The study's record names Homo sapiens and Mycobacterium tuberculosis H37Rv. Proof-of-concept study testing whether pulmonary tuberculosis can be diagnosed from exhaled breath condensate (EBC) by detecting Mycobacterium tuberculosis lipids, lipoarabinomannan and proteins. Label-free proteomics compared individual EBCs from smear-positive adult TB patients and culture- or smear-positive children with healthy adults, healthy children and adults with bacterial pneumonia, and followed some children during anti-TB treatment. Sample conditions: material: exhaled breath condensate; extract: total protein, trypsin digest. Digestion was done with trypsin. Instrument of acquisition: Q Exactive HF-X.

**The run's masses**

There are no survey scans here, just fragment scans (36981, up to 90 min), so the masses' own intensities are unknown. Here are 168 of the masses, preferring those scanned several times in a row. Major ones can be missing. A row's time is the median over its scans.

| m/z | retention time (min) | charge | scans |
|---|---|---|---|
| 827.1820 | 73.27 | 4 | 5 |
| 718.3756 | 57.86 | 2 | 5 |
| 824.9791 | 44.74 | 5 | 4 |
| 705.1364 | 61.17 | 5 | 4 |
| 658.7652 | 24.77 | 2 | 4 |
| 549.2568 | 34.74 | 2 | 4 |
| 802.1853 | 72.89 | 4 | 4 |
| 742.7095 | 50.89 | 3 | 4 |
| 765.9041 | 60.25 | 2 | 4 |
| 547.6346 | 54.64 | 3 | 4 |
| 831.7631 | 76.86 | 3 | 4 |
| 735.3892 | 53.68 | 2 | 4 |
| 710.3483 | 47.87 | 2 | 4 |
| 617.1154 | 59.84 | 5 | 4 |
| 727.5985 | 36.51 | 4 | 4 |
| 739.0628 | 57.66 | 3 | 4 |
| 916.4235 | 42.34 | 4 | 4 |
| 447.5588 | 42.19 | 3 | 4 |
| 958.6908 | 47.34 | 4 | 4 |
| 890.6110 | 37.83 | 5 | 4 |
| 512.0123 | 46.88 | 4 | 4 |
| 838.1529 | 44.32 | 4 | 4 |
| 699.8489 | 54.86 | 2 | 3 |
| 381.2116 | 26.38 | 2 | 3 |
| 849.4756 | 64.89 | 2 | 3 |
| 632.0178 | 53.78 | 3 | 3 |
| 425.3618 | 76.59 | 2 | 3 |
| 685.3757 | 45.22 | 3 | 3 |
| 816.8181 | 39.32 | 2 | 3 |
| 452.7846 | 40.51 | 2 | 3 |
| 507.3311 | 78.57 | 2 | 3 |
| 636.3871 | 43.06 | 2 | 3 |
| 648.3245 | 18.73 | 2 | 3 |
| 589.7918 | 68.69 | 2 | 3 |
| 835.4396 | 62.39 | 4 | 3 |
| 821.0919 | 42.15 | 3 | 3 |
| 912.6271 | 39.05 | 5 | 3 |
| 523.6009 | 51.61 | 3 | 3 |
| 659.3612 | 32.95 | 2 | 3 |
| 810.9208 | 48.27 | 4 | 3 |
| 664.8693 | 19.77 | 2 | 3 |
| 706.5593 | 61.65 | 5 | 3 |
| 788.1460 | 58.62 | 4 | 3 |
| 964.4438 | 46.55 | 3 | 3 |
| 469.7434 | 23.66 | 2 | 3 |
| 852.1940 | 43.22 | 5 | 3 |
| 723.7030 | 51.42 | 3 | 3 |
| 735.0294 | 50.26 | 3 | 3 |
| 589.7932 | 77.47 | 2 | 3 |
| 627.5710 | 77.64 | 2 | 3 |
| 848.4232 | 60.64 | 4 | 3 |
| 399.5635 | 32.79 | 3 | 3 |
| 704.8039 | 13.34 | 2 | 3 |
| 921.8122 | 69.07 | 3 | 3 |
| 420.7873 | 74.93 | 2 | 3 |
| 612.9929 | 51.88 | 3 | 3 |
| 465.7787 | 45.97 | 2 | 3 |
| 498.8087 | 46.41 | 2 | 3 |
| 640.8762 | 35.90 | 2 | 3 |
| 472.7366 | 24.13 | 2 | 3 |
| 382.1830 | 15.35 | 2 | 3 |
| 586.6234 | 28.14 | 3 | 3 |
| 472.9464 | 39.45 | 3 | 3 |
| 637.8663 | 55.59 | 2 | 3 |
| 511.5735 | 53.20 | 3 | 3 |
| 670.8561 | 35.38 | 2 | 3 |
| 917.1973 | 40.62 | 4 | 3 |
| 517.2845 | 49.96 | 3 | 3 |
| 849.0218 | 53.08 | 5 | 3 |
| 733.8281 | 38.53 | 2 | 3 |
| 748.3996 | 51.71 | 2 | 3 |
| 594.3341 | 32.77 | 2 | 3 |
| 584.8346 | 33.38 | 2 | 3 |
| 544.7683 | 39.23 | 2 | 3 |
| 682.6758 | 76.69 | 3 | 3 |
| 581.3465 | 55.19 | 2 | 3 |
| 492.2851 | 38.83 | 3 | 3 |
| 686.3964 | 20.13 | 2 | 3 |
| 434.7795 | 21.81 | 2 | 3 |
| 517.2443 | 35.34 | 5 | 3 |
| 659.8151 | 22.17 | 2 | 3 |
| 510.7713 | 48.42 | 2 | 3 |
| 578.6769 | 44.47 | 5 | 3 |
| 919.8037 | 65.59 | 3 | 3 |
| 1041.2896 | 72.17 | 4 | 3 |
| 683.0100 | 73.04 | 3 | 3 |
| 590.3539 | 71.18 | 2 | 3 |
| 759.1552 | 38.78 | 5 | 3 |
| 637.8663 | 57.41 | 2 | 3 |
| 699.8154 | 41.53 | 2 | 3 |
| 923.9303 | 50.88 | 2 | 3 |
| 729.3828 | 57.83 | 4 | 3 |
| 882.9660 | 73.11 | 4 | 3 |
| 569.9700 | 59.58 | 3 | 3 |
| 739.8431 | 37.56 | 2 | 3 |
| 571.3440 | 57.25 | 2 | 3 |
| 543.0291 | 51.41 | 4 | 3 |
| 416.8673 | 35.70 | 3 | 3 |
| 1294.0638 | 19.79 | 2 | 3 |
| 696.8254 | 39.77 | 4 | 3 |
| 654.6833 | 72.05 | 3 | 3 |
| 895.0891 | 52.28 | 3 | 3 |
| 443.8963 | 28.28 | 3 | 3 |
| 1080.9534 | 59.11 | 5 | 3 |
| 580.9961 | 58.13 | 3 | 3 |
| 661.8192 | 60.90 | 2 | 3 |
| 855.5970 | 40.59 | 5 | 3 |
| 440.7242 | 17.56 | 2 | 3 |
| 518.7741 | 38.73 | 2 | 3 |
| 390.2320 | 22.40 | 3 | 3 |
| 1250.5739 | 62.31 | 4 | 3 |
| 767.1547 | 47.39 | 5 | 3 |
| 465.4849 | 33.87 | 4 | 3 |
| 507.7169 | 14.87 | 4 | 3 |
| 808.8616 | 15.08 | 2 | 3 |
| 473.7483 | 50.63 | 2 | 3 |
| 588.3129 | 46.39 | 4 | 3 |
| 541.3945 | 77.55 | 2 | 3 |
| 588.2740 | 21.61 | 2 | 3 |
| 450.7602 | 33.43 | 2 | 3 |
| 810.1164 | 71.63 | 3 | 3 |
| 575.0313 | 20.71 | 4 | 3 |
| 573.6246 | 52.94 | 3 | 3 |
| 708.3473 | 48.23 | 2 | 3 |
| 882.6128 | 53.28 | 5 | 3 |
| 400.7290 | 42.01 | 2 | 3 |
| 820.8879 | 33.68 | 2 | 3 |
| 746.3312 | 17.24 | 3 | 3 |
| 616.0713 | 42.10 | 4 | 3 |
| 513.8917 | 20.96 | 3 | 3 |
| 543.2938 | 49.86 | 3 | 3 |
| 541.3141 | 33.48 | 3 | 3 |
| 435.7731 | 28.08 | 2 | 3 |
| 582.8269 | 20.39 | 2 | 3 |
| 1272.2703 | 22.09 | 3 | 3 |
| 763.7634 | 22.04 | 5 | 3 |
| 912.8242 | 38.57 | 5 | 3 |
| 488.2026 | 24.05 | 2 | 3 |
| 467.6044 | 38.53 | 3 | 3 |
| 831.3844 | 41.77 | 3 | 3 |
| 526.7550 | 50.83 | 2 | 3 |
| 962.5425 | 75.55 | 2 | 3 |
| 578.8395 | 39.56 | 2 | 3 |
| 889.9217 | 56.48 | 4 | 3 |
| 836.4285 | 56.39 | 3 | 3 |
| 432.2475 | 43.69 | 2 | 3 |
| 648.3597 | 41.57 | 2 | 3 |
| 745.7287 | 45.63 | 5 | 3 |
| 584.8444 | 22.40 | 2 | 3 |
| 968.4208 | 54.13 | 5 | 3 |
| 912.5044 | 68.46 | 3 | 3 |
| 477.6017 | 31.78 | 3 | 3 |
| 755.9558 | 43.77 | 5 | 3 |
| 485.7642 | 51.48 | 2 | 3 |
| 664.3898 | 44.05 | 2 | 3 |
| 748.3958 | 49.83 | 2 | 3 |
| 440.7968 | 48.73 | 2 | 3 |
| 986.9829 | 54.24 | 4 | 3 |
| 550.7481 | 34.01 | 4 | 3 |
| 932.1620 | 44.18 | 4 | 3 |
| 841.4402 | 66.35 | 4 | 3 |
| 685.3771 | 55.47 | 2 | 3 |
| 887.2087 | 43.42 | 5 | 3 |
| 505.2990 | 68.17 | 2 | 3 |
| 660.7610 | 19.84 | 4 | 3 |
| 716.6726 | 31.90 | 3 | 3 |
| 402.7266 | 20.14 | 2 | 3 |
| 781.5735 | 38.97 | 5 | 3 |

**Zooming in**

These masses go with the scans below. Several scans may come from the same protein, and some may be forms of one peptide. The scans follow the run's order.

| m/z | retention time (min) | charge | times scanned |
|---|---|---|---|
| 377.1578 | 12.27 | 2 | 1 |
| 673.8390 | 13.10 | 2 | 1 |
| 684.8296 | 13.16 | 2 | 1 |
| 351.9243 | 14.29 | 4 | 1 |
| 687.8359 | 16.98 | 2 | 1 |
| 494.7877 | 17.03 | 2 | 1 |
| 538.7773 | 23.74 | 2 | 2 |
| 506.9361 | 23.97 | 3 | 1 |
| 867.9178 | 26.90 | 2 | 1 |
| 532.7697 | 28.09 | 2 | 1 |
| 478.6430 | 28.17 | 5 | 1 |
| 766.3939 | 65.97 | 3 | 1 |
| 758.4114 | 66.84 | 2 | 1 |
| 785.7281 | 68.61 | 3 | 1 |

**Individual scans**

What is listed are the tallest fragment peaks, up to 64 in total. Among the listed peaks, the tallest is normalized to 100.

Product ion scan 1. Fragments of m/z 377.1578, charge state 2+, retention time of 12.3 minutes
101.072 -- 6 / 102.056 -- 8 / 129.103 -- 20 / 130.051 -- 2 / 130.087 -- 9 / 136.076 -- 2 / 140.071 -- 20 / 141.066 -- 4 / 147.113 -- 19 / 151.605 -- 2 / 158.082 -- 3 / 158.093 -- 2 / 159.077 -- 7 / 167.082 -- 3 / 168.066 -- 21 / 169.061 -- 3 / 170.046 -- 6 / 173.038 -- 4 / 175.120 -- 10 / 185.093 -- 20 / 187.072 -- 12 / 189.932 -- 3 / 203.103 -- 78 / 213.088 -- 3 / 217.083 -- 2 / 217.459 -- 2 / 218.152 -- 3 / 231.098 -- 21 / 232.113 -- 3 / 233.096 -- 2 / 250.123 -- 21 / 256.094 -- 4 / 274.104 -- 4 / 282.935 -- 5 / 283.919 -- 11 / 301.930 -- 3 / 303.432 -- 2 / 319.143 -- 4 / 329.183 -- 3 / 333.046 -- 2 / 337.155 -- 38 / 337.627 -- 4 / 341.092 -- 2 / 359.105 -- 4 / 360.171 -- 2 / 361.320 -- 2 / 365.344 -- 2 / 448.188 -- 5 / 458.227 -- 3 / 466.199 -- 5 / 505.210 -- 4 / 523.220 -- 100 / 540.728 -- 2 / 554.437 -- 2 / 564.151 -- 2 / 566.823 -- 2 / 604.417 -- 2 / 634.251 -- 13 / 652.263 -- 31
Likeliest peptide: TEGESCK (confidence 99%)
Annotated peaks:
101.072 -- 6 unassigned / 102.056 -- 8 E immonium / 129.103 -- 20 y1-18 / 130.051 -- 2 unassigned / 130.087 -- 9 y1-17 / 136.076 -- 2 unassigned / 140.071 -- 20 unassigned / 141.066 -- 4 unassigned / 147.113 -- 19 y1 / 151.605 -- 2 unassigned / 158.082 -- 3 unassigned / 158.093 -- 2 unassigned / 159.077 -- 7 internal EG-28 / 167.082 -- 3 unassigned / 168.066 -- 21 unassigned / 169.061 -- 3 internal EG-18 / 170.046 -- 6 unassigned / 173.038 -- 4 unassigned / 175.120 -- 10 unassigned / 185.093 -- 20 unassigned / 187.072 -- 12 internal EG / 189.932 -- 3 unassigned / 203.103 -- 78 a2 / 213.088 -- 3 b2-18 / 217.083 -- 2 internal ES / 217.459 -- 2 unassigned / 218.152 -- 3 unassigned / 231.098 -- 21 b2 / 232.113 -- 3 y2-18 / 233.096 -- 2 y2-17 / 250.123 -- 21 y2 / 256.094 -- 4 internal GES-18 / 274.104 -- 4 internal GES / 282.935 -- 5 unassigned / 283.919 -- 11 unassigned / 301.930 -- 3 unassigned / 303.432 -- 2 unassigned / 319.143 -- 4 y3-18 / 329.183 -- 3 unassigned / 333.046 -- 2 unassigned / 337.155 -- 38 y3 / 337.627 -- 4 unassigned / 341.092 -- 2 unassigned / 359.105 -- 4 unassigned / 360.171 -- 2 unassigned / 361.320 -- 2 unassigned / 365.344 -- 2 unassigned / 448.188 -- 5 y4-18 / 458.227 -- 3 unassigned / 466.199 -- 5 y4 / 505.210 -- 4 y5-18 / 523.220 -- 100 y5 / 540.728 -- 2 unassigned / 554.437 -- 2 unassigned / 564.151 -- 2 unassigned / 566.823 -- 2 unassigned / 604.417 -- 2 unassigned / 634.251 -- 13 y6-18 / 652.263 -- 31 y6

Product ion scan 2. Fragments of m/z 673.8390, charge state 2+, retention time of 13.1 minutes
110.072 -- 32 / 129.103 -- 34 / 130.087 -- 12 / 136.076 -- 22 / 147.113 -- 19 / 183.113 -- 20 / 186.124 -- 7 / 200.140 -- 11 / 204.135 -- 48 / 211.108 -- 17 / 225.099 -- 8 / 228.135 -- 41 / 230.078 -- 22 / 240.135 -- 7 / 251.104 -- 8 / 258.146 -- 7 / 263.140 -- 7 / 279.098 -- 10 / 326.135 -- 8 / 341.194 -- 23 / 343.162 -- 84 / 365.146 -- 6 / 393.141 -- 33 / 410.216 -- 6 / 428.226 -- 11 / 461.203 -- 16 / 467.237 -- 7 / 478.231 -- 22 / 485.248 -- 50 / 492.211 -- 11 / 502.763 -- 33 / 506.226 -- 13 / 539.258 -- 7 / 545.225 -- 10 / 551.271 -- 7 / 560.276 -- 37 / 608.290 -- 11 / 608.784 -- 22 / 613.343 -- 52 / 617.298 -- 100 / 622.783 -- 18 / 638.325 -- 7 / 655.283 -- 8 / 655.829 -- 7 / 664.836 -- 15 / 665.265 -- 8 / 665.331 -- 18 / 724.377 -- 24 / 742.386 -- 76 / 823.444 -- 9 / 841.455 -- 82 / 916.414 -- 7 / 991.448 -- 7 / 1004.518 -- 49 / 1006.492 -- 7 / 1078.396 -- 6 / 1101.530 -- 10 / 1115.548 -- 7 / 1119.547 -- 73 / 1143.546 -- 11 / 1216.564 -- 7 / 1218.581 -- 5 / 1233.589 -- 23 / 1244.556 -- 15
Likeliest peptide: INDYVEKGSHGK (confidence 99%)
Annotated peaks:
110.072 -- 32 H immonium / 129.103 -- 34 y1-18 / 130.087 -- 12 y1-17 / 136.076 -- 22 Y immonium / 147.113 -- 19 y1 / 183.113 -- 20 unassigned / 186.124 -- 7 y2-18 / 200.140 -- 11 a2 / 204.135 -- 48 y2 / 211.108 -- 17 b2-17 / 225.099 -- 8 internal SH / 228.135 -- 41 b2 / 230.078 -- 22 internal ND / 240.135 -- 7 internal EK-18 / 251.104 -- 8 internal DY-28 / 258.146 -- 7 internal EK / 263.140 -- 7 internal YV / 279.098 -- 10 internal DY / 326.135 -- 8 b3-17 / 341.194 -- 23 y3 / 343.162 -- 84 b3 / 365.146 -- 6 unassigned / 393.141 -- 33 internal NDY / 410.216 -- 6 y4-18 / 428.226 -- 11 y4 / 461.203 -- 16 unassigned / 467.237 -- 7 y5-18 / 478.231 -- 22 a4 / 485.248 -- 50 y5 / 492.211 -- 11 internal NDYV / 502.763 -- 33 y9^2 / 506.226 -- 13 b4 / 539.258 -- 7 unassigned / 545.225 -- 10 unassigned / 551.271 -- 7 y10-18^2 / 560.276 -- 37 y10^2 / 608.290 -- 11 y11-18^2 / 608.784 -- 22 y11-17^2 / 613.343 -- 52 y6 / 617.298 -- 100 y11^2 / 622.783 -- 18 unassigned / 638.325 -- 7 unassigned / 655.283 -- 8 unassigned / 655.829 -- 7 unassigned / 664.836 -- 15 precursor-18^2 / 665.265 -- 8 unassigned / 665.331 -- 18 precursor-17^2 / 724.377 -- 24 y7-18 / 742.386 -- 76 y7 / 823.444 -- 9 y8-18 / 841.455 -- 82 y8 / 916.414 -- 7 unassigned / 991.448 -- 7 unassigned / 1004.518 -- 49 y9 / 1006.492 -- 7 b9 / 1078.396 -- 6 unassigned / 1101.530 -- 10 y10-18 / 1115.548 -- 7 a10 / 1119.547 -- 73 y10 / 1143.546 -- 11 b10 / 1216.564 -- 7 y11-17 / 1218.581 -- 5 unassigned / 1233.589 -- 23 y11 / 1244.556 -- 15 unassigned

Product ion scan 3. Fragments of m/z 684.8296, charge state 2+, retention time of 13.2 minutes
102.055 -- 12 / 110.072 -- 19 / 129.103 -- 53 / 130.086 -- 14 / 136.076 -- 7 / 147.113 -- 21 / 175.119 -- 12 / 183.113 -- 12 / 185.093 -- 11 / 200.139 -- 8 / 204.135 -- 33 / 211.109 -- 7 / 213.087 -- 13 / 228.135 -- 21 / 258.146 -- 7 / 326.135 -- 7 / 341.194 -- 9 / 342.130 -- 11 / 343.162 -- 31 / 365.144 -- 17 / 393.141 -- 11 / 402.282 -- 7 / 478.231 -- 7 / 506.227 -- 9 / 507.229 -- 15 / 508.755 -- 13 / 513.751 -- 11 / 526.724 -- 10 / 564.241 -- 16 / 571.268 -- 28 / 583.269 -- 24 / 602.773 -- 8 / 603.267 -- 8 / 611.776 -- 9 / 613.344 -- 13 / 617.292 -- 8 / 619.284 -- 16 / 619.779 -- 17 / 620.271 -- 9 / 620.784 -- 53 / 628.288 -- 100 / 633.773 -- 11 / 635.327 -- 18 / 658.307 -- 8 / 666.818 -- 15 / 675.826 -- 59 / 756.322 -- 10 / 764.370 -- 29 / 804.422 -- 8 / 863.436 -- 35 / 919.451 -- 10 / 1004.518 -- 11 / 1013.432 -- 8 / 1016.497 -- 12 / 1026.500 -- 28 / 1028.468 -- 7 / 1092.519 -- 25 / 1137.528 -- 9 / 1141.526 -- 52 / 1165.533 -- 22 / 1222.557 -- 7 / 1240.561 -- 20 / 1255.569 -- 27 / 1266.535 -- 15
Against scan 2, this peptide measures about 21.98 Da heavier. Recurring here: that scan's b2, b3, b4, y1, y2, y3 and y6. Moved by the same mass: that scan's b9 to 1028.468, b10 to 1165.533, y7 to 764.370, y8 to 863.436, y9 to 1026.500.
Likeliest peptide: INDYVEKGSHGK and a sodium ion in place of a proton (+21.982 Da), position not fixed by the fragments (confidence 90%)
Annotated peaks:
102.055 -- 12 unassigned / 110.072 -- 19 H immonium / 129.103 -- 53 y1-18 / 130.086 -- 14 y1-17 / 136.076 -- 7 Y immonium / 147.113 -- 21 y1 / 175.119 -- 12 unassigned / 183.113 -- 12 unassigned / 185.093 -- 11 unassigned / 200.139 -- 8 a2 / 204.135 -- 33 y2 / 211.109 -- 7 b2-17 / 213.087 -- 13 unassigned / 228.135 -- 21 b2 / 258.146 -- 7 unassigned / 326.135 -- 7 b3-17 / 341.194 -- 9 y3 / 342.130 -- 11 unassigned / 343.162 -- 31 b3 / 365.144 -- 17 unassigned / 393.141 -- 11 internal NDY / 402.282 -- 7 unassigned / 478.231 -- 7 a4 / 506.227 -- 9 b4 / 507.229 -- 15 unassigned / 508.755 -- 13 unassigned / 513.751 -- 11 y9^2 / 526.724 -- 10 unassigned / 564.241 -- 16 unassigned / 571.268 -- 28 y10^2 / 583.269 -- 24 b10^2 / 602.773 -- 8 b11-18^2 / 603.267 -- 8 b11-17^2 / 611.776 -- 9 b11^2 / 613.344 -- 13 y6 / 617.292 -- 8 unassigned / 619.284 -- 16 y11-18^2 / 619.779 -- 17 y11-17^2 / 620.271 -- 9 unassigned / 620.784 -- 53 unassigned / 628.288 -- 100 y11^2 / 633.773 -- 11 unassigned / 635.327 -- 18 unassigned / 658.307 -- 8 unassigned / 666.818 -- 15 unassigned / 675.826 -- 59 precursor-18^2 / 756.322 -- 10 b6 / 764.370 -- 29 y7 / 804.422 -- 8 unassigned / 863.436 -- 35 y8 / 919.451 -- 10 unassigned / 1004.518 -- 11 unassigned / 1013.432 -- 8 unassigned / 1016.497 -- 12 unassigned / 1026.500 -- 28 y9 / 1028.468 -- 7 b9 / 1092.519 -- 25 unassigned / 1137.528 -- 9 a10 / 1141.526 -- 52 y10 / 1165.533 -- 22 b10 / 1222.557 -- 7 b11 / 1240.561 -- 20 unassigned / 1255.569 -- 27 y11 / 1266.535 -- 15 unassigned

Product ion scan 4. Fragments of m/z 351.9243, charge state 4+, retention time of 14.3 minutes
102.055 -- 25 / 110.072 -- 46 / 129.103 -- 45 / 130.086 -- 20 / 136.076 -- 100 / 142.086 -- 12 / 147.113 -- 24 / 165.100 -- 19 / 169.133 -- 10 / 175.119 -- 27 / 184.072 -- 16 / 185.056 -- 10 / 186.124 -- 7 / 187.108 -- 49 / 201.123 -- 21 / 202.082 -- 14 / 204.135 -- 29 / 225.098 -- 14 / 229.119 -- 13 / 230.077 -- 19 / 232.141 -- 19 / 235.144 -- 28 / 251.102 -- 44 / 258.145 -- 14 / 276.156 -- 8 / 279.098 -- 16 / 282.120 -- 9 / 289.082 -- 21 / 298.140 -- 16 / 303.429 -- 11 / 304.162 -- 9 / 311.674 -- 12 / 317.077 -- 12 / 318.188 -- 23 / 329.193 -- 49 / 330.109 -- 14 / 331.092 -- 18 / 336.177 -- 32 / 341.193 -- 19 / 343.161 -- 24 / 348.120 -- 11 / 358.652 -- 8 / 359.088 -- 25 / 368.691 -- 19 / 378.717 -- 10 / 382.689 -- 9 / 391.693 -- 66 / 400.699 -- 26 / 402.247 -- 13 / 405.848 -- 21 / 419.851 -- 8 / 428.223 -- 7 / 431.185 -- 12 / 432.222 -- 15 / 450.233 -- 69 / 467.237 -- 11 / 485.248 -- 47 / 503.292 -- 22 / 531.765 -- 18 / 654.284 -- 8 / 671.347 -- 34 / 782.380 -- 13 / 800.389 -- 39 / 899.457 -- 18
Compared with scan 2, this peptide measures about 58.00 Da heavier. Shared peaks include that scan's b3, y1, y2, y3, y4 and y5. Moved by the same mass, divided by the ion's charge: that scan's y6 to 671.347, y7 to 800.389, y8 to 899.457, y9^2 to 531.765.
Likeliest peptide: INDYVEK(cm)GSHGK (confidence 75%) / something unlisted (confidence 25%)
Annotated peaks:
102.055 -- 25 E immonium / 110.072 -- 46 H immonium / 129.103 -- 45 y1-18 / 130.086 -- 20 y1-17 / 136.076 -- 100 Y immonium / 142.086 -- 12 unassigned / 147.113 -- 24 y1 / 165.100 -- 19 unassigned / 169.133 -- 10 unassigned / 175.119 -- 27 unassigned / 184.072 -- 16 unassigned / 185.056 -- 10 unassigned / 186.124 -- 7 y2-18 / 187.108 -- 49 y2-17 / 201.123 -- 21 internal VE-28 / 202.082 -- 14 internal ND-28 / 204.135 -- 29 y2 / 225.098 -- 14 internal SH / 229.119 -- 13 internal VE / 230.077 -- 19 internal ND / 232.141 -- 19 unassigned / 235.144 -- 28 unassigned / 251.102 -- 44 internal DY-28 / 258.145 -- 14 unassigned / 276.156 -- 8 unassigned / 279.098 -- 16 internal DY / 282.120 -- 9 internal GSH / 289.082 -- 21 unassigned / 298.140 -- 16 unassigned / 303.429 -- 11 unassigned / 304.162 -- 9 unassigned / 311.674 -- 12 unassigned / 317.077 -- 12 unassigned / 318.188 -- 23 unassigned / 329.193 -- 49 unassigned / 330.109 -- 14 unassigned / 331.092 -- 18 unassigned / 336.177 -- 32 y6^2 / 341.193 -- 19 y3 / 343.161 -- 24 b3 / 348.120 -- 11 unassigned / 358.652 -- 8 unassigned / 359.088 -- 25 unassigned / 368.691 -- 19 unassigned / 378.717 -- 10 unassigned / 382.689 -- 9 unassigned / 391.693 -- 66 y7-18^2 / 400.699 -- 26 y7^2 / 402.247 -- 13 unassigned / 405.848 -- 21 unassigned / 419.851 -- 8 unassigned / 428.223 -- 7 y4 / 431.185 -- 12 unassigned / 432.222 -- 15 unassigned / 450.233 -- 69 y8^2 / 467.237 -- 11 y5-18 / 485.248 -- 47 y5 / 503.292 -- 22 unassigned / 531.765 -- 18 y9^2 / 654.284 -- 8 unassigned / 671.347 -- 34 y6 / 782.380 -- 13 y7-18 / 800.389 -- 39 y7 / 899.457 -- 18 y8

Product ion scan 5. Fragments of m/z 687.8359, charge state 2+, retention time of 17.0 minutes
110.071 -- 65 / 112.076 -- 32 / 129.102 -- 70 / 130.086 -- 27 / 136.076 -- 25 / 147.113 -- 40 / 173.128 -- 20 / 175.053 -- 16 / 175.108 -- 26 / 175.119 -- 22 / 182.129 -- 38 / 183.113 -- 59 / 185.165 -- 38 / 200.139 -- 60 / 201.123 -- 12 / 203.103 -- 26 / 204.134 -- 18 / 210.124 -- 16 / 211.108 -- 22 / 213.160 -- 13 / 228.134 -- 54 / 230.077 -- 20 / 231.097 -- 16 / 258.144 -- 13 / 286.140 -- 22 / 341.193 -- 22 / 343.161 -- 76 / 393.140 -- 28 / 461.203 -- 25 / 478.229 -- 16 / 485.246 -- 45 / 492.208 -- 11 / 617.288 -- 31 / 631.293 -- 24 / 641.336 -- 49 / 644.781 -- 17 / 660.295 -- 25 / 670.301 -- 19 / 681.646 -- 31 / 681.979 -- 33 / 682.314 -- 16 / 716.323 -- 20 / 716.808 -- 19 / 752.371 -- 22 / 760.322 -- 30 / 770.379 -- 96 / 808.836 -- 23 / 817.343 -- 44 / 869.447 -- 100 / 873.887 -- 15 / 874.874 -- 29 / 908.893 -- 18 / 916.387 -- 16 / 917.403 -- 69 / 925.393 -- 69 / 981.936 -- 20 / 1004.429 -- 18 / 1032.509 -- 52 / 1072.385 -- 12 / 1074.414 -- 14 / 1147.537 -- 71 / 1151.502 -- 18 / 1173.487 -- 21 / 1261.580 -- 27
Against scan 2, the neutral mass is about 27.99 Da heavier. Shared peaks include that scan's b2, b3, y1, y2, y3 and y5. Moved by the same mass: scan 2's y6 to 641.336, y7 to 770.379, y8 to 869.447, y9 to 1032.509, y10 to 1147.537.
Likeliest peptide: INDYVEK(fo)GSHGK (confidence 90%)
Annotated peaks:
110.071 -- 65 H immonium / 112.076 -- 32 unassigned / 129.102 -- 70 y1-18 / 130.086 -- 27 y1-17 / 136.076 -- 25 Y immonium / 147.113 -- 40 y1 / 173.128 -- 20 unassigned / 175.053 -- 16 unassigned / 175.108 -- 26 unassigned / 175.119 -- 22 unassigned / 182.129 -- 38 unassigned / 183.113 -- 59 unassigned / 185.165 -- 38 unassigned / 200.139 -- 60 a2 / 201.123 -- 12 unassigned / 203.103 -- 26 unassigned / 204.134 -- 18 y2 / 210.124 -- 16 b2-18 / 211.108 -- 22 b2-17 / 213.160 -- 13 unassigned / 228.134 -- 54 b2 / 230.077 -- 20 internal ND / 231.097 -- 16 unassigned / 258.144 -- 13 internal EK(fo)-28 / 286.140 -- 22 internal EK(fo) / 341.193 -- 22 y3 / 343.161 -- 76 b3 / 393.140 -- 28 internal NDY / 461.203 -- 25 unassigned / 478.229 -- 16 unassigned / 485.246 -- 45 y5 / 492.208 -- 11 internal NDYV / 617.288 -- 31 unassigned / 631.293 -- 24 y11^2 / 641.336 -- 49 y6 / 644.781 -- 17 unassigned / 660.295 -- 25 unassigned / 670.301 -- 19 unassigned / 681.646 -- 31 unassigned / 681.979 -- 33 unassigned / 682.314 -- 16 unassigned / 716.323 -- 20 b6-18 / 716.808 -- 19 unassigned / 752.371 -- 22 y7-18 / 760.322 -- 30 unassigned / 770.379 -- 96 y7 / 808.836 -- 23 unassigned / 817.343 -- 44 unassigned / 869.447 -- 100 y8 / 873.887 -- 15 unassigned / 874.874 -- 29 unassigned / 908.893 -- 18 unassigned / 916.387 -- 16 unassigned / 917.403 -- 69 unassigned / 925.393 -- 69 unassigned / 981.936 -- 20 unassigned / 1004.429 -- 18 unassigned / 1032.509 -- 52 y9 / 1072.385 -- 12 unassigned / 1074.414 -- 14 unassigned / 1147.537 -- 71 y10 / 1151.502 -- 18 unassigned / 1173.487 -- 21 unassigned / 1261.580 -- 27 y11

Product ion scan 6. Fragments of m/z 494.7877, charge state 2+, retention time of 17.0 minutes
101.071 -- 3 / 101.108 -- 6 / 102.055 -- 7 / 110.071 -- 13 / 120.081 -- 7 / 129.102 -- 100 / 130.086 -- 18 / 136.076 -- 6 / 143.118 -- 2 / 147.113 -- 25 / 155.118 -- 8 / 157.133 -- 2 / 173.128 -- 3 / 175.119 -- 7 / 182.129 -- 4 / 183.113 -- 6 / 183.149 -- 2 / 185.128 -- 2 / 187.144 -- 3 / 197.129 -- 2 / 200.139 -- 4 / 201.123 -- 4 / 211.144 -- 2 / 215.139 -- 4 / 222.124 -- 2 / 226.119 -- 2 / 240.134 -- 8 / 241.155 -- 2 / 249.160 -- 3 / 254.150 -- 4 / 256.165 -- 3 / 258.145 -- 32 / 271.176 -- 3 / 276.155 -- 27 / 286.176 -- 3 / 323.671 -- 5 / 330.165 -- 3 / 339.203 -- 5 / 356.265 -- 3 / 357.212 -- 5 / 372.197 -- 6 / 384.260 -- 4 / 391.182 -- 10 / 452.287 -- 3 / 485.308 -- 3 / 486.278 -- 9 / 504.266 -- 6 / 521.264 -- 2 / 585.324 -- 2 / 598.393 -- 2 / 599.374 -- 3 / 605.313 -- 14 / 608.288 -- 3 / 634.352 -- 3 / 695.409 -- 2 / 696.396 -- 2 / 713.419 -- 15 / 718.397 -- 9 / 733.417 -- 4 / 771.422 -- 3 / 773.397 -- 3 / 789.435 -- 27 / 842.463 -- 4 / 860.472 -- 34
Likeliest peptide: KAALTIDEK (confidence 99%)
Annotated peaks:
101.071 -- 3 unassigned / 101.108 -- 6 a1 / 102.055 -- 7 E immonium / 110.071 -- 13 unassigned / 120.081 -- 7 unassigned / 129.102 -- 100 y1-18 / 130.086 -- 18 y1-17 / 136.076 -- 6 unassigned / 143.118 -- 2 unassigned / 147.113 -- 25 y1 / 155.118 -- 8 unassigned / 157.133 -- 2 internal AL-28 / 173.128 -- 3 unassigned / 175.119 -- 7 unassigned / 182.129 -- 4 b2-18 / 183.113 -- 6 b2-17 / 183.149 -- 2 unassigned / 185.128 -- 2 internal AL / 187.144 -- 3 internal LT-28 / 197.129 -- 2 internal LT-18 / 200.139 -- 4 b2 / 201.123 -- 4 unassigned / 211.144 -- 2 unassigned / 215.139 -- 4 internal LT / 222.124 -- 2 unassigned / 226.119 -- 2 unassigned / 240.134 -- 8 unassigned / 241.155 -- 2 unassigned / 249.160 -- 3 unassigned / 254.150 -- 4 b3-17 / 256.165 -- 3 internal AAL / 258.145 -- 32 y2-18 / 271.176 -- 3 b3 / 276.155 -- 27 y2 / 286.176 -- 3 internal ALT / 323.671 -- 5 unassigned / 330.165 -- 3 internal TID / 339.203 -- 5 unassigned / 356.265 -- 3 a4 / 357.212 -- 5 b7^2 / 372.197 -- 6 unassigned / 384.260 -- 4 b4 / 391.182 -- 10 y3 / 452.287 -- 3 unassigned / 485.308 -- 3 b5 / 486.278 -- 9 precursor-17^2 / 504.266 -- 6 y4 / 521.264 -- 2 unassigned / 585.324 -- 2 unassigned / 598.393 -- 2 b6 / 599.374 -- 3 unassigned / 605.313 -- 14 y5 / 608.288 -- 3 unassigned / 634.352 -- 3 unassigned / 695.409 -- 2 b7-18 / 696.396 -- 2 b7-17 / 713.419 -- 15 b7 / 718.397 -- 9 y6 / 733.417 -- 4 unassigned / 771.422 -- 3 y7-18 / 773.397 -- 3 unassigned / 789.435 -- 27 y7 / 842.463 -- 4 b8 / 860.472 -- 34 y8

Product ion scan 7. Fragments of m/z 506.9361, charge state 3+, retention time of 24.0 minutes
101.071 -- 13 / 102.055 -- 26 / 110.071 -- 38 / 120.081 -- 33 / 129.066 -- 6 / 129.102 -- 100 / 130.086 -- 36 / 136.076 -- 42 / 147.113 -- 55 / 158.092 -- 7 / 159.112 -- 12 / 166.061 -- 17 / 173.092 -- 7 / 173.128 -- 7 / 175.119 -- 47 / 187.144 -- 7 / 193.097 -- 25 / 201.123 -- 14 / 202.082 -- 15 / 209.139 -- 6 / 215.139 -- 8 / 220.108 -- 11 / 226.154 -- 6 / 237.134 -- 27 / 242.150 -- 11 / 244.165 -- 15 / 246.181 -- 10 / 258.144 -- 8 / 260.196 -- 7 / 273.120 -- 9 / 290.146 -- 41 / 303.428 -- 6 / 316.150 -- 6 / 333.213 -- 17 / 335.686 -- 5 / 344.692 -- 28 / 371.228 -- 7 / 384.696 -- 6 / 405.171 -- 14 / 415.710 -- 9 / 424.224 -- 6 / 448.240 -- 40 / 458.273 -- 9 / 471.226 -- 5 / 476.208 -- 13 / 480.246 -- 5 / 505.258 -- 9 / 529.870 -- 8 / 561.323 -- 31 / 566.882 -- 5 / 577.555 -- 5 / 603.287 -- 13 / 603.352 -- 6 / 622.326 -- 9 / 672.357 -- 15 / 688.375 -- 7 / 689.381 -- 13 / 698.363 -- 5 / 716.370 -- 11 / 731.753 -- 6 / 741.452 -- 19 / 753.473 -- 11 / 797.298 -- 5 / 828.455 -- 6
Likeliest peptide: GYKH(ox)TLNQIDSVK (confidence 65%) / something unlisted (confidence 35%)
Annotated peaks:
101.071 -- 13 Q immonium / 102.055 -- 26 unassigned / 110.071 -- 38 H immonium / 120.081 -- 33 unassigned / 129.066 -- 6 unassigned / 129.102 -- 100 y1-18 / 130.086 -- 36 y1-17 / 136.076 -- 42 Y immonium / 147.113 -- 55 y1 / 158.092 -- 7 unassigned / 159.112 -- 12 unassigned / 166.061 -- 17 unassigned / 173.092 -- 7 unassigned / 173.128 -- 7 unassigned / 175.119 -- 47 unassigned / 187.144 -- 7 unassigned / 193.097 -- 25 a2 / 201.123 -- 14 unassigned / 202.082 -- 15 unassigned / 209.139 -- 6 unassigned / 215.139 -- 8 unassigned / 220.108 -- 11 unassigned / 226.154 -- 6 unassigned / 237.134 -- 27 unassigned / 242.150 -- 11 unassigned / 244.165 -- 15 unassigned / 246.181 -- 10 y2 / 258.144 -- 8 unassigned / 260.196 -- 7 unassigned / 273.120 -- 9 unassigned / 290.146 -- 41 unassigned / 303.428 -- 6 unassigned / 316.150 -- 6 internal IDS / 333.213 -- 17 y3 / 335.686 -- 5 unassigned / 344.692 -- 28 unassigned / 371.228 -- 7 unassigned / 384.696 -- 6 unassigned / 405.171 -- 14 unassigned / 415.710 -- 9 b7^2 / 424.224 -- 6 unassigned / 448.240 -- 40 y4 / 458.273 -- 9 unassigned / 471.226 -- 5 b8-17^2 / 476.208 -- 13 unassigned / 480.246 -- 5 unassigned / 505.258 -- 9 unassigned / 529.870 -- 8 unassigned / 561.323 -- 31 y5 / 566.882 -- 5 unassigned / 577.555 -- 5 unassigned / 603.287 -- 13 b5 / 603.352 -- 6 unassigned / 622.326 -- 9 unassigned / 672.357 -- 15 y6-17 / 688.375 -- 7 a6 / 689.381 -- 13 y6 / 698.363 -- 5 b6-18 / 716.370 -- 11 b6 / 731.753 -- 6 unassigned / 741.452 -- 19 unassigned / 753.473 -- 11 unassigned / 797.298 -- 5 unassigned / 828.455 -- 6 unassigned

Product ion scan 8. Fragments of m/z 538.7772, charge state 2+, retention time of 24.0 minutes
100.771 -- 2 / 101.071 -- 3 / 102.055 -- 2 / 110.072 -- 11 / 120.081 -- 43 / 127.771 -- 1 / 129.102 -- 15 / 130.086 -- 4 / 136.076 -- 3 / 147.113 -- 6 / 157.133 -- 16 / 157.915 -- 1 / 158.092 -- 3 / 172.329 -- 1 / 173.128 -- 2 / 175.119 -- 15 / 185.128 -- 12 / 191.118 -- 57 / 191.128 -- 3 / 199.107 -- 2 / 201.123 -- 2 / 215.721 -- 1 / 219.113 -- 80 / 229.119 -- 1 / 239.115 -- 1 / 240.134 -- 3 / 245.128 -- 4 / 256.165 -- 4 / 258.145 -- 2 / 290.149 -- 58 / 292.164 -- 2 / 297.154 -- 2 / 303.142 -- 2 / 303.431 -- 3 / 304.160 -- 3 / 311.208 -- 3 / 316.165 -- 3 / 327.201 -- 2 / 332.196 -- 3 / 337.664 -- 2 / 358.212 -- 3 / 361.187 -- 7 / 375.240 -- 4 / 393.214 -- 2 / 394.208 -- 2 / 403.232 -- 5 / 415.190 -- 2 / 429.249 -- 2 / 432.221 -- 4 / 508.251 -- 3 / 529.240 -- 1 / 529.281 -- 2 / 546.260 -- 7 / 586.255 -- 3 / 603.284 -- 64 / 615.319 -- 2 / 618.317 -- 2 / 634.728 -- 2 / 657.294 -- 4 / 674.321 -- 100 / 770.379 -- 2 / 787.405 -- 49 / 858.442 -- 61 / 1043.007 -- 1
Likeliest peptide: AFALAGNQER (confidence 99%)
Annotated peaks:
100.771 -- 2 unassigned / 101.071 -- 3 Q immonium / 102.055 -- 2 E immonium / 110.072 -- 11 unassigned / 120.081 -- 43 F immonium / 127.771 -- 1 unassigned / 129.102 -- 15 unassigned / 130.086 -- 4 unassigned / 136.076 -- 3 unassigned / 147.113 -- 6 unassigned / 157.133 -- 16 internal AL-28 / 157.915 -- 1 unassigned / 158.092 -- 3 y1-17 / 172.329 -- 1 unassigned / 173.128 -- 2 unassigned / 175.119 -- 15 y1 / 185.128 -- 12 internal AL / 191.118 -- 57 a2 / 191.128 -- 3 unassigned / 199.107 -- 2 unassigned / 201.123 -- 2 unassigned / 215.721 -- 1 unassigned / 219.113 -- 80 b2 / 229.119 -- 1 unassigned / 239.115 -- 1 unassigned / 240.134 -- 3 unassigned / 245.128 -- 4 unassigned / 256.165 -- 4 internal ALA / 258.145 -- 2 unassigned / 290.149 -- 58 b3 / 292.164 -- 2 unassigned / 297.154 -- 2 unassigned / 303.142 -- 2 unassigned / 303.431 -- 3 unassigned / 304.160 -- 3 y2 / 311.208 -- 3 unassigned / 316.165 -- 3 unassigned / 327.201 -- 2 unassigned / 332.196 -- 3 internal FAL / 337.664 -- 2 y6^2 / 358.212 -- 3 unassigned / 361.187 -- 7 unassigned / 375.240 -- 4 a4 / 393.214 -- 2 unassigned / 394.208 -- 2 y7^2 / 403.232 -- 5 b4 / 415.190 -- 2 y3-17 / 429.249 -- 2 unassigned / 432.221 -- 4 y3 / 508.251 -- 3 unassigned / 529.240 -- 1 y4-17 / 529.281 -- 2 unassigned / 546.260 -- 7 y4 / 586.255 -- 3 y5-17 / 603.284 -- 64 y5 / 615.319 -- 2 unassigned / 618.317 -- 2 unassigned / 634.728 -- 2 unassigned / 657.294 -- 4 y6-17 / 674.321 -- 100 y6 / 770.379 -- 2 y7-17 / 787.405 -- 49 y7 / 858.442 -- 61 y8 / 1043.007 -- 1 unassigned

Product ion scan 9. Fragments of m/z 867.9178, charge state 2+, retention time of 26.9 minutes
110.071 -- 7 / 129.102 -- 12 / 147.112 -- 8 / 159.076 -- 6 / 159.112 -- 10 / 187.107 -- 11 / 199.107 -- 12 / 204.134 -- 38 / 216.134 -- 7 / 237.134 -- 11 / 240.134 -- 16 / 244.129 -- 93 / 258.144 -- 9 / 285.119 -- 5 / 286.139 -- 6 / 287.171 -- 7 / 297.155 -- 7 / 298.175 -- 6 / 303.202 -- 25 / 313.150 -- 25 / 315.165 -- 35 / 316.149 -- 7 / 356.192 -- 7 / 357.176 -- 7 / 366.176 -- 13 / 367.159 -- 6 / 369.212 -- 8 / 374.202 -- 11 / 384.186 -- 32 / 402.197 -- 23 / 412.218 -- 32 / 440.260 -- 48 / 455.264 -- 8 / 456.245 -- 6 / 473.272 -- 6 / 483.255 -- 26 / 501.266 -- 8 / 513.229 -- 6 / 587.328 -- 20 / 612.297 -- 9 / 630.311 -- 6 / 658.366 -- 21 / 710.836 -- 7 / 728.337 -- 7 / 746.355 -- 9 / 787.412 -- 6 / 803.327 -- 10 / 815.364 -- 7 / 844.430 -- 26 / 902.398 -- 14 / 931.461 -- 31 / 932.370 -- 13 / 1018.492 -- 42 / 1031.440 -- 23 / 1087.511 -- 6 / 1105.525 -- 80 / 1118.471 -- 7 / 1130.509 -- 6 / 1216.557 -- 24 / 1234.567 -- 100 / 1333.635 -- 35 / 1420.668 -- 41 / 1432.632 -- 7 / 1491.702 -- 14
Likeliest peptide: SGVASVESSSGEAFHVGK (confidence 99%)
Annotated peaks:
110.071 -- 7 H immonium / 129.102 -- 12 y1-18 / 147.112 -- 8 y1 / 159.076 -- 6 internal AS / 159.112 -- 10 unassigned / 187.107 -- 11 y2-17 / 199.107 -- 12 unassigned / 204.134 -- 38 y2 / 216.134 -- 7 a3 / 237.134 -- 11 internal HV / 240.134 -- 16 internal VAS-18 / 244.129 -- 93 b3 / 258.144 -- 9 internal VAS / 285.119 -- 5 unassigned / 286.139 -- 6 unassigned / 287.171 -- 7 a4 / 297.155 -- 7 b4-18 / 298.175 -- 6 unassigned / 303.202 -- 25 y3 / 313.150 -- 25 unassigned / 315.165 -- 35 b4 / 316.149 -- 7 internal SVE / 356.192 -- 7 unassigned / 357.176 -- 7 unassigned / 366.176 -- 13 unassigned / 367.159 -- 6 unassigned / 369.212 -- 8 unassigned / 374.202 -- 11 a5 / 384.186 -- 32 b5-18 / 402.197 -- 23 b5 / 412.218 -- 32 unassigned / 440.260 -- 48 y4 / 455.264 -- 8 unassigned / 456.245 -- 6 unassigned / 473.272 -- 6 a6 / 483.255 -- 26 b6-18 / 501.266 -- 8 b6 / 513.229 -- 6 unassigned / 587.328 -- 20 y5 / 612.297 -- 9 b7-18 / 630.311 -- 6 b7 / 658.366 -- 21 y6 / 710.836 -- 7 y14^2 / 728.337 -- 7 unassigned / 746.355 -- 9 y15^2 / 787.412 -- 6 y7 / 803.327 -- 10 unassigned / 815.364 -- 7 unassigned / 844.430 -- 26 y8 / 902.398 -- 14 unassigned / 931.461 -- 31 y9 / 932.370 -- 13 unassigned / 1018.492 -- 42 y10 / 1031.440 -- 23 unassigned / 1087.511 -- 6 y11-18 / 1105.525 -- 80 y11 / 1118.471 -- 7 unassigned / 1130.509 -- 6 unassigned / 1216.557 -- 24 y12-18 / 1234.567 -- 100 y12 / 1333.635 -- 35 y13 / 1420.668 -- 41 y14 / 1432.632 -- 7 b15 / 1491.702 -- 14 y15

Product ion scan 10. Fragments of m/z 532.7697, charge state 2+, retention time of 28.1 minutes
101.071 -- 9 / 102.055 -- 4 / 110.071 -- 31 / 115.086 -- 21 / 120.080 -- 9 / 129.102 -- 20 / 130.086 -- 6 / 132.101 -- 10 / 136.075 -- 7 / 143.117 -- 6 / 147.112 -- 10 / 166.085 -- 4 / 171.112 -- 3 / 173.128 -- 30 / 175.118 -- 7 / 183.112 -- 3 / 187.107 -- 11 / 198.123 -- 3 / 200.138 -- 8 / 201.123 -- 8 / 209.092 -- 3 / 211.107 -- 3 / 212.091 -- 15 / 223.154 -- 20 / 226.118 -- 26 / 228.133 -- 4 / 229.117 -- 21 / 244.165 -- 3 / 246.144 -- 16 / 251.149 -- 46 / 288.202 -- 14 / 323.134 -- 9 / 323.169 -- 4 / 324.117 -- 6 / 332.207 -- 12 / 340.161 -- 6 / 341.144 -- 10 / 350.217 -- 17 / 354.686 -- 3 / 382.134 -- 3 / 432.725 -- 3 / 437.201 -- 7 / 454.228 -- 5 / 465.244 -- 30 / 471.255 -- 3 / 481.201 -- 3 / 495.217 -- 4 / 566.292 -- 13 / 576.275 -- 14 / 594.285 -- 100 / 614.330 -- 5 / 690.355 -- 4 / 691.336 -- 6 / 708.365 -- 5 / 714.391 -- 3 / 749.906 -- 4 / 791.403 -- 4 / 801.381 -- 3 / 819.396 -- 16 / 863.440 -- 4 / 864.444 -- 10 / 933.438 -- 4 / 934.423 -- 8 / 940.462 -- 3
Likeliest peptide: HLVDEPQNL (confidence 99%)
Annotated peaks:
101.071 -- 9 Q immonium / 102.055 -- 4 E immonium / 110.071 -- 31 H immonium / 115.086 -- 21 unassigned / 120.080 -- 9 unassigned / 129.102 -- 20 unassigned / 130.086 -- 6 unassigned / 132.101 -- 10 y1 / 136.075 -- 7 unassigned / 143.117 -- 6 unassigned / 147.112 -- 10 unassigned / 166.085 -- 4 unassigned / 171.112 -- 3 unassigned / 173.128 -- 30 unassigned / 175.118 -- 7 unassigned / 183.112 -- 3 unassigned / 187.107 -- 11 unassigned / 198.123 -- 3 internal PQ-28 / 200.138 -- 8 unassigned / 201.123 -- 8 unassigned / 209.092 -- 3 unassigned / 211.107 -- 3 unassigned / 212.091 -- 15 unassigned / 223.154 -- 20 a2 / 226.118 -- 26 internal PQ / 228.133 -- 4 y2-18 / 229.117 -- 21 y2-17 / 244.165 -- 3 unassigned / 246.144 -- 16 y2 / 251.149 -- 46 b2 / 288.202 -- 14 unassigned / 323.134 -- 9 unassigned / 323.169 -- 4 unassigned / 324.117 -- 6 unassigned / 332.207 -- 12 b3-18 / 340.161 -- 6 internal PQN / 341.144 -- 10 unassigned / 350.217 -- 17 b3 / 354.686 -- 3 unassigned / 382.134 -- 3 unassigned / 432.725 -- 3 unassigned / 437.201 -- 7 unassigned / 454.228 -- 5 y4-17 / 465.244 -- 30 b4 / 471.255 -- 3 y4 / 481.201 -- 3 unassigned / 495.217 -- 4 unassigned / 566.292 -- 13 a5 / 576.275 -- 14 b5-18 / 594.285 -- 100 b5 / 614.330 -- 5 unassigned / 690.355 -- 4 unassigned / 691.336 -- 6 b6 / 708.365 -- 5 unassigned / 714.391 -- 3 unassigned / 749.906 -- 4 unassigned / 791.403 -- 4 a7 / 801.381 -- 3 b7-18 / 819.396 -- 16 b7 / 863.440 -- 4 unassigned / 864.444 -- 10 unassigned / 933.438 -- 4 b8 / 934.423 -- 8 unassigned / 940.462 -- 3 unassigned

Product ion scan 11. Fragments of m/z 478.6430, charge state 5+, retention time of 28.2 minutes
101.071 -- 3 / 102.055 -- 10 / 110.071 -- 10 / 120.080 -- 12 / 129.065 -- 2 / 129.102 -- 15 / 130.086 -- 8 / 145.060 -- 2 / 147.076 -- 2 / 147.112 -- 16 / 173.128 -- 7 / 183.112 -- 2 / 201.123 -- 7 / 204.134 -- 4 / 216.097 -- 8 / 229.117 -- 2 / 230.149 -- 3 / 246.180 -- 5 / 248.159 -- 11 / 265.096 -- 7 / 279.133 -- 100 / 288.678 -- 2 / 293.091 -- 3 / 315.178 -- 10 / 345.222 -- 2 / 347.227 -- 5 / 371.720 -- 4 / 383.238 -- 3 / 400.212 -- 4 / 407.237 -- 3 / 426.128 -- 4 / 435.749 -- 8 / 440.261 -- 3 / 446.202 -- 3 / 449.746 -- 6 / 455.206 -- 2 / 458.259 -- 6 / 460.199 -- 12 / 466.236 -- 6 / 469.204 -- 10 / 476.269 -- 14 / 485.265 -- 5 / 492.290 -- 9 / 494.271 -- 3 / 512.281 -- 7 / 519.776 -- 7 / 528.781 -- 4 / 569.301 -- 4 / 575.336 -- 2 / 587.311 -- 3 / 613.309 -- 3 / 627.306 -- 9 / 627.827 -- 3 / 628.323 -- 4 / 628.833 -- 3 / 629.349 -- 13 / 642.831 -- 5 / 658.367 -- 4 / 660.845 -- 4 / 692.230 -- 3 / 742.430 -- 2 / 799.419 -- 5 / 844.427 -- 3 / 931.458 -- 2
Relative to scan 9, this peptide measures about 654.36 Da heavier. Shared peaks include scan 9's y1, y2, y4, y6, y8 and y9.
Likeliest peptide: LRHTFSGVASVESSSGEAFHVGK (confidence 99%)
Annotated peaks:
101.071 -- 3 unassigned / 102.055 -- 10 E immonium / 110.071 -- 10 H immonium / 120.080 -- 12 F immonium / 129.065 -- 2 unassigned / 129.102 -- 15 y1-18 / 130.086 -- 8 y1-17 / 145.060 -- 2 unassigned / 147.076 -- 2 unassigned / 147.112 -- 16 y1 / 173.128 -- 7 unassigned / 183.112 -- 2 unassigned / 201.123 -- 7 unassigned / 204.134 -- 4 y2 / 216.097 -- 8 unassigned / 229.117 -- 2 unassigned / 230.149 -- 3 unassigned / 246.180 -- 5 unassigned / 248.159 -- 11 unassigned / 265.096 -- 7 unassigned / 279.133 -- 100 unassigned / 288.678 -- 2 unassigned / 293.091 -- 3 unassigned / 315.178 -- 10 unassigned / 345.222 -- 2 unassigned / 347.227 -- 5 unassigned / 371.720 -- 4 unassigned / 383.238 -- 3 unassigned / 400.212 -- 4 b7^2 / 407.237 -- 3 unassigned / 426.128 -- 4 unassigned / 435.749 -- 8 unassigned / 440.261 -- 3 y4 / 446.202 -- 3 unassigned / 449.746 -- 6 b8^2 / 455.206 -- 2 unassigned / 458.259 -- 6 unassigned / 460.199 -- 12 unassigned / 466.236 -- 6 y9^2 / 469.204 -- 10 unassigned / 476.269 -- 14 unassigned / 485.265 -- 5 b9^2 / 492.290 -- 9 unassigned / 494.271 -- 3 unassigned / 512.281 -- 7 unassigned / 519.776 -- 7 b10-18^2 / 528.781 -- 4 b10^2 / 569.301 -- 4 unassigned / 575.336 -- 2 unassigned / 587.311 -- 3 unassigned / 613.309 -- 3 unassigned / 627.306 -- 9 unassigned / 627.827 -- 3 unassigned / 628.323 -- 4 unassigned / 628.833 -- 3 unassigned / 629.349 -- 13 unassigned / 642.831 -- 5 b12^2 / 658.367 -- 4 y6 / 660.845 -- 4 unassigned / 692.230 -- 3 unassigned / 742.430 -- 2 unassigned / 799.419 -- 5 b7 / 844.427 -- 3 y8 / 931.458 -- 2 y9

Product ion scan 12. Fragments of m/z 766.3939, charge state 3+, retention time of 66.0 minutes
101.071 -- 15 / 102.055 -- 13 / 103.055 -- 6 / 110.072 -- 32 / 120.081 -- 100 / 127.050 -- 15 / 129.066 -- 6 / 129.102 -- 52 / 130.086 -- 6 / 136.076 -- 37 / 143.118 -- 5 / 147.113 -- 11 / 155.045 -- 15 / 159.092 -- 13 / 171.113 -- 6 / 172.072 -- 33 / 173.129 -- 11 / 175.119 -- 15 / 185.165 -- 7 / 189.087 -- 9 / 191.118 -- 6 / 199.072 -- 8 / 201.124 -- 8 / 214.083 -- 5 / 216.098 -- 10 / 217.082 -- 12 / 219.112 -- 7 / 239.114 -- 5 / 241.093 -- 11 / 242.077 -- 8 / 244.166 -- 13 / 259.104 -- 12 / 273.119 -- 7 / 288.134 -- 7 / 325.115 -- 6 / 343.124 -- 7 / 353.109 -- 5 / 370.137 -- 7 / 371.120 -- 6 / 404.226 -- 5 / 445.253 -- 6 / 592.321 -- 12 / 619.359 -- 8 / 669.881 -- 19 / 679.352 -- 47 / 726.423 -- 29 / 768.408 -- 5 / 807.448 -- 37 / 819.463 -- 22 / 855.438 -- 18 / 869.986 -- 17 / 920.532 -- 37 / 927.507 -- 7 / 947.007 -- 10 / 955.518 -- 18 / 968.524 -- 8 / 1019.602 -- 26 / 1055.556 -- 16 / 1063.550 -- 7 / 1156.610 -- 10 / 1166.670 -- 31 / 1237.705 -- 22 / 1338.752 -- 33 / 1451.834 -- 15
Likeliest peptide: GNSEGNTWLTAFVLKSFAQAR (confidence 99%)
Annotated peaks:
101.071 -- 15 Q immonium / 102.055 -- 13 E immonium / 103.055 -- 6 unassigned / 110.072 -- 32 unassigned / 120.081 -- 100 F immonium / 127.050 -- 15 unassigned / 129.066 -- 6 unassigned / 129.102 -- 52 unassigned / 130.086 -- 6 unassigned / 136.076 -- 37 unassigned / 143.118 -- 5 unassigned / 147.113 -- 11 unassigned / 155.045 -- 15 b2-17 / 159.092 -- 13 W immonium / 171.113 -- 6 unassigned / 172.072 -- 33 b2 / 173.129 -- 11 unassigned / 175.119 -- 15 y1 / 185.165 -- 7 unassigned / 189.087 -- 9 internal SE-28 / 191.118 -- 6 internal AF-28 / 199.072 -- 8 internal SE-18 / 201.124 -- 8 unassigned / 214.083 -- 5 unassigned / 216.098 -- 10 internal NT / 217.082 -- 12 internal SE / 219.112 -- 7 internal AF / 239.114 -- 5 unassigned / 241.093 -- 11 b3-18 / 242.077 -- 8 b3-17 / 244.166 -- 13 unassigned / 259.104 -- 12 b3 / 273.119 -- 7 internal GNT / 288.134 -- 7 internal TW / 325.115 -- 6 unassigned / 343.124 -- 7 unassigned / 353.109 -- 5 unassigned / 370.137 -- 7 b4-18 / 371.120 -- 6 b4-17 / 404.226 -- 5 y7^2 / 445.253 -- 6 y4 / 592.321 -- 12 y5 / 619.359 -- 8 y11^2 / 669.881 -- 19 y12^2 / 679.352 -- 47 y6 / 726.423 -- 29 y13^2 / 768.408 -- 5 unassigned / 807.448 -- 37 y7 / 819.463 -- 22 y14^2 / 855.438 -- 18 unassigned / 869.986 -- 17 y15^2 / 920.532 -- 37 y8 / 927.507 -- 7 unassigned / 947.007 -- 10 y17-17^2 / 955.518 -- 18 y17^2 / 968.524 -- 8 unassigned / 1019.602 -- 26 y9 / 1055.556 -- 16 unassigned / 1063.550 -- 7 y19^2 / 1156.610 -- 10 unassigned / 1166.670 -- 31 y10 / 1237.705 -- 22 y11 / 1338.752 -- 33 y12 / 1451.834 -- 15 y13
Looks chimeric with: DDFTSLSMVLYSR, charge 2, m/z 767.37; its peaks: 768.408 [y6] | 855.438 [y7] | 968.524 [y8] | 1055.556 [y9] | 1156.610 [y10]

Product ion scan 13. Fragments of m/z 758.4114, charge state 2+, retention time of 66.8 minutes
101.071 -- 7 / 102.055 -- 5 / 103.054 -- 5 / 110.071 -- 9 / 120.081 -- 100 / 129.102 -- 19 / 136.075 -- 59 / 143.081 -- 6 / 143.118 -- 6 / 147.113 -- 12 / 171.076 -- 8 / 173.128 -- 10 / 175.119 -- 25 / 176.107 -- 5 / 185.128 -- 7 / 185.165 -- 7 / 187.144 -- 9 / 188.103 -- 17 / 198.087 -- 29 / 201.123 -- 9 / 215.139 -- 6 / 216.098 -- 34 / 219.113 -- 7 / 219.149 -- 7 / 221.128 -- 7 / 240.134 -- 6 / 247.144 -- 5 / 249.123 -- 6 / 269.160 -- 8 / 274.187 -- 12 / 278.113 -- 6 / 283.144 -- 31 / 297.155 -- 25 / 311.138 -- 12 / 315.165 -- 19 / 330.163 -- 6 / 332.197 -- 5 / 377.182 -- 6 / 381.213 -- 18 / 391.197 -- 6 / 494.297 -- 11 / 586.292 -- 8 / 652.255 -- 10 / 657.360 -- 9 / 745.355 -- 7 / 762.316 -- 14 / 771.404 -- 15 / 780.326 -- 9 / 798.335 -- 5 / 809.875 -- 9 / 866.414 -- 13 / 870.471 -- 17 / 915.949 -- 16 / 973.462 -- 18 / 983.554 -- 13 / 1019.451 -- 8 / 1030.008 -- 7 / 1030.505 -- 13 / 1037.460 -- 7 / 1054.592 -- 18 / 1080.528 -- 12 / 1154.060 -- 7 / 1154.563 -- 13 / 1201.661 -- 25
Likeliest peptide: NTVFALVNYISFK (confidence 99%)
Annotated peaks:
101.071 -- 7 unassigned / 102.055 -- 5 unassigned / 103.054 -- 5 unassigned / 110.071 -- 9 unassigned / 120.081 -- 100 F immonium / 129.102 -- 19 y1-18 / 136.075 -- 59 Y immonium / 143.081 -- 6 unassigned / 143.118 -- 6 unassigned / 147.113 -- 12 y1 / 171.076 -- 8 unassigned / 173.128 -- 10 internal TV-28 / 175.119 -- 25 unassigned / 176.107 -- 5 unassigned / 185.128 -- 7 internal AL / 185.165 -- 7 unassigned / 187.144 -- 9 unassigned / 188.103 -- 17 a2 / 198.087 -- 29 b2-18 / 201.123 -- 9 internal TV / 215.139 -- 6 unassigned / 216.098 -- 34 b2 / 219.113 -- 7 internal FA / 219.149 -- 7 internal VF-28 / 221.128 -- 7 unassigned / 240.134 -- 6 unassigned / 247.144 -- 5 internal VF / 249.123 -- 6 unassigned / 269.160 -- 8 unassigned / 274.187 -- 12 unassigned / 278.113 -- 6 internal NY / 283.144 -- 31 unassigned / 297.155 -- 25 b3-18 / 311.138 -- 12 unassigned / 315.165 -- 19 b3 / 330.163 -- 6 unassigned / 332.197 -- 5 internal FAL / 377.182 -- 6 internal VNY / 381.213 -- 18 y3 / 391.197 -- 6 internal NYI / 494.297 -- 11 y4 / 586.292 -- 8 unassigned / 652.255 -- 10 unassigned / 657.360 -- 9 y5 / 745.355 -- 7 unassigned / 762.316 -- 14 unassigned / 771.404 -- 15 y6 / 780.326 -- 9 unassigned / 798.335 -- 5 unassigned / 809.875 -- 9 unassigned / 866.414 -- 13 unassigned / 870.471 -- 17 y7 / 915.949 -- 16 unassigned / 973.462 -- 18 unassigned / 983.554 -- 13 y8 / 1019.451 -- 8 unassigned / 1030.008 -- 7 unassigned / 1030.505 -- 13 unassigned / 1037.460 -- 7 unassigned / 1054.592 -- 18 y9 / 1080.528 -- 12 unassigned / 1154.060 -- 7 unassigned / 1154.563 -- 13 unassigned / 1201.661 -- 25 y10

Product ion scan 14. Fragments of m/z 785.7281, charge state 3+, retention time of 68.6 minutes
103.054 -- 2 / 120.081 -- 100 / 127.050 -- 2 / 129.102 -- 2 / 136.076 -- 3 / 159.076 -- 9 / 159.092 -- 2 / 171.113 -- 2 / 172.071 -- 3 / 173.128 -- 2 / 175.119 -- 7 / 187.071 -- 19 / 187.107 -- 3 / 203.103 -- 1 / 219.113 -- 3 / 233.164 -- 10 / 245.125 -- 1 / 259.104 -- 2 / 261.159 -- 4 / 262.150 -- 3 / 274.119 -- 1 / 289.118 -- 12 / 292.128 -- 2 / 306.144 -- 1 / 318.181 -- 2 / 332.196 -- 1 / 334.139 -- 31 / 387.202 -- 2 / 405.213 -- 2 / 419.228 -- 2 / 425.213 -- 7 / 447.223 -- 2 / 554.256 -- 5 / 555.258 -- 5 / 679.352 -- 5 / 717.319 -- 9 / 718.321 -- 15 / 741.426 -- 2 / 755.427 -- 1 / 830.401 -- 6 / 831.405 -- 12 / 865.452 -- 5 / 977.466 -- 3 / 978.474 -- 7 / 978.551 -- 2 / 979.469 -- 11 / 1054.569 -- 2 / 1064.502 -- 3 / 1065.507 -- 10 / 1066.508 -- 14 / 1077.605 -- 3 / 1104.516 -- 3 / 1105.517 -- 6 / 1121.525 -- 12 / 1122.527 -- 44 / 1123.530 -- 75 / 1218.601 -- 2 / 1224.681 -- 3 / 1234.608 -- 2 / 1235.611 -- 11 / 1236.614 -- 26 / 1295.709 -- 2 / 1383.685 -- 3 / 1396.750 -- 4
Compared with scan 12, this peptide measures about 58.00 Da heavier. Shared peaks include that scan's b2, b3, y1 and y6. Shifted by that mass: that scan's y7 to 865.452, y9 to 1077.605, y10 to 1224.681, y11 to 1295.709, y12 to 1396.750.
Likeliest peptide: GNSEGNTWLTAFVLK(cm)SFAQAR (confidence 75%) / something unlisted (confidence 25%)
Annotated peaks:
103.054 -- 2 unassigned / 120.081 -- 100 F immonium / 127.050 -- 2 unassigned / 129.102 -- 2 unassigned / 136.076 -- 3 unassigned / 159.076 -- 9 unassigned / 159.092 -- 2 W immonium / 171.113 -- 2 unassigned / 172.071 -- 3 b2 / 173.128 -- 2 unassigned / 175.119 -- 7 y1 / 187.071 -- 19 unassigned / 187.107 -- 3 unassigned / 203.103 -- 1 unassigned / 219.113 -- 3 unassigned / 233.164 -- 10 unassigned / 245.125 -- 1 unassigned / 259.104 -- 2 b3 / 261.159 -- 4 unassigned / 262.150 -- 3 unassigned / 274.119 -- 1 unassigned / 289.118 -- 12 unassigned / 292.128 -- 2 unassigned / 306.144 -- 1 internal SFA / 318.181 -- 2 internal AFV / 332.196 -- 1 unassigned / 334.139 -- 31 unassigned / 387.202 -- 2 unassigned / 405.213 -- 2 unassigned / 419.228 -- 2 internal TAFV / 425.213 -- 7 unassigned / 447.223 -- 2 unassigned / 554.256 -- 5 unassigned / 555.258 -- 5 unassigned / 679.352 -- 5 y6 / 717.319 -- 9 unassigned / 718.321 -- 15 unassigned / 741.426 -- 2 unassigned / 755.427 -- 1 y13^2 / 830.401 -- 6 b15-17^2 / 831.405 -- 12 unassigned / 865.452 -- 5 y7 / 977.466 -- 3 unassigned / 978.474 -- 7 unassigned / 978.551 -- 2 unassigned / 979.469 -- 11 unassigned / 1054.569 -- 2 unassigned / 1064.502 -- 3 unassigned / 1065.507 -- 10 unassigned / 1066.508 -- 14 unassigned / 1077.605 -- 3 y9 / 1104.516 -- 3 unassigned / 1105.517 -- 6 unassigned / 1121.525 -- 12 unassigned / 1122.527 -- 44 unassigned / 1123.530 -- 75 unassigned / 1218.601 -- 2 unassigned / 1224.681 -- 3 y10 / 1234.608 -- 2 unassigned / 1235.611 -- 11 unassigned / 1236.614 -- 26 unassigned / 1295.709 -- 2 y11 / 1383.685 -- 3 unassigned / 1396.750 -- 4 y12

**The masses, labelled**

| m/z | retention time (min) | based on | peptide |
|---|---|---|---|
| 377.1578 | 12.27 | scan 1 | TEGESCK |
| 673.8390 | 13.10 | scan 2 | INDYVEKGSHGK |
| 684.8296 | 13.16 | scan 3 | INDYVEKGSHGK with a sodium ion in place of a proton (+21.982 Da) (unlocalised) |
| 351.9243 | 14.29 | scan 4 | INDYVEK(cm)GSHGK (uncertain) |
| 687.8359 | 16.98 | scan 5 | INDYVEK(fo)GSHGK |
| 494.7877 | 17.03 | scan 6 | KAALTIDEK |
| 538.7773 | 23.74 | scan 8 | AFALAGNQER |
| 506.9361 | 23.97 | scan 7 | GYKH(ox)TLNQIDSVK (uncertain) |
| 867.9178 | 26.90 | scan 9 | SGVASVESSSGEAFHVGK |
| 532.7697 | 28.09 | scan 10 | HLVDEPQNL |
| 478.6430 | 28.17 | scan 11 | LRHTFSGVASVESSSGEAFHVGK |
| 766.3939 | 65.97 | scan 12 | GNSEGNTWLTAFVLKSFAQAR |
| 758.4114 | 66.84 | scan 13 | NTVFALVNYISFK |
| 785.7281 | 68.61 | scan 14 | GNSEGNTWLTAFVLK(cm)SFAQAR (uncertain) |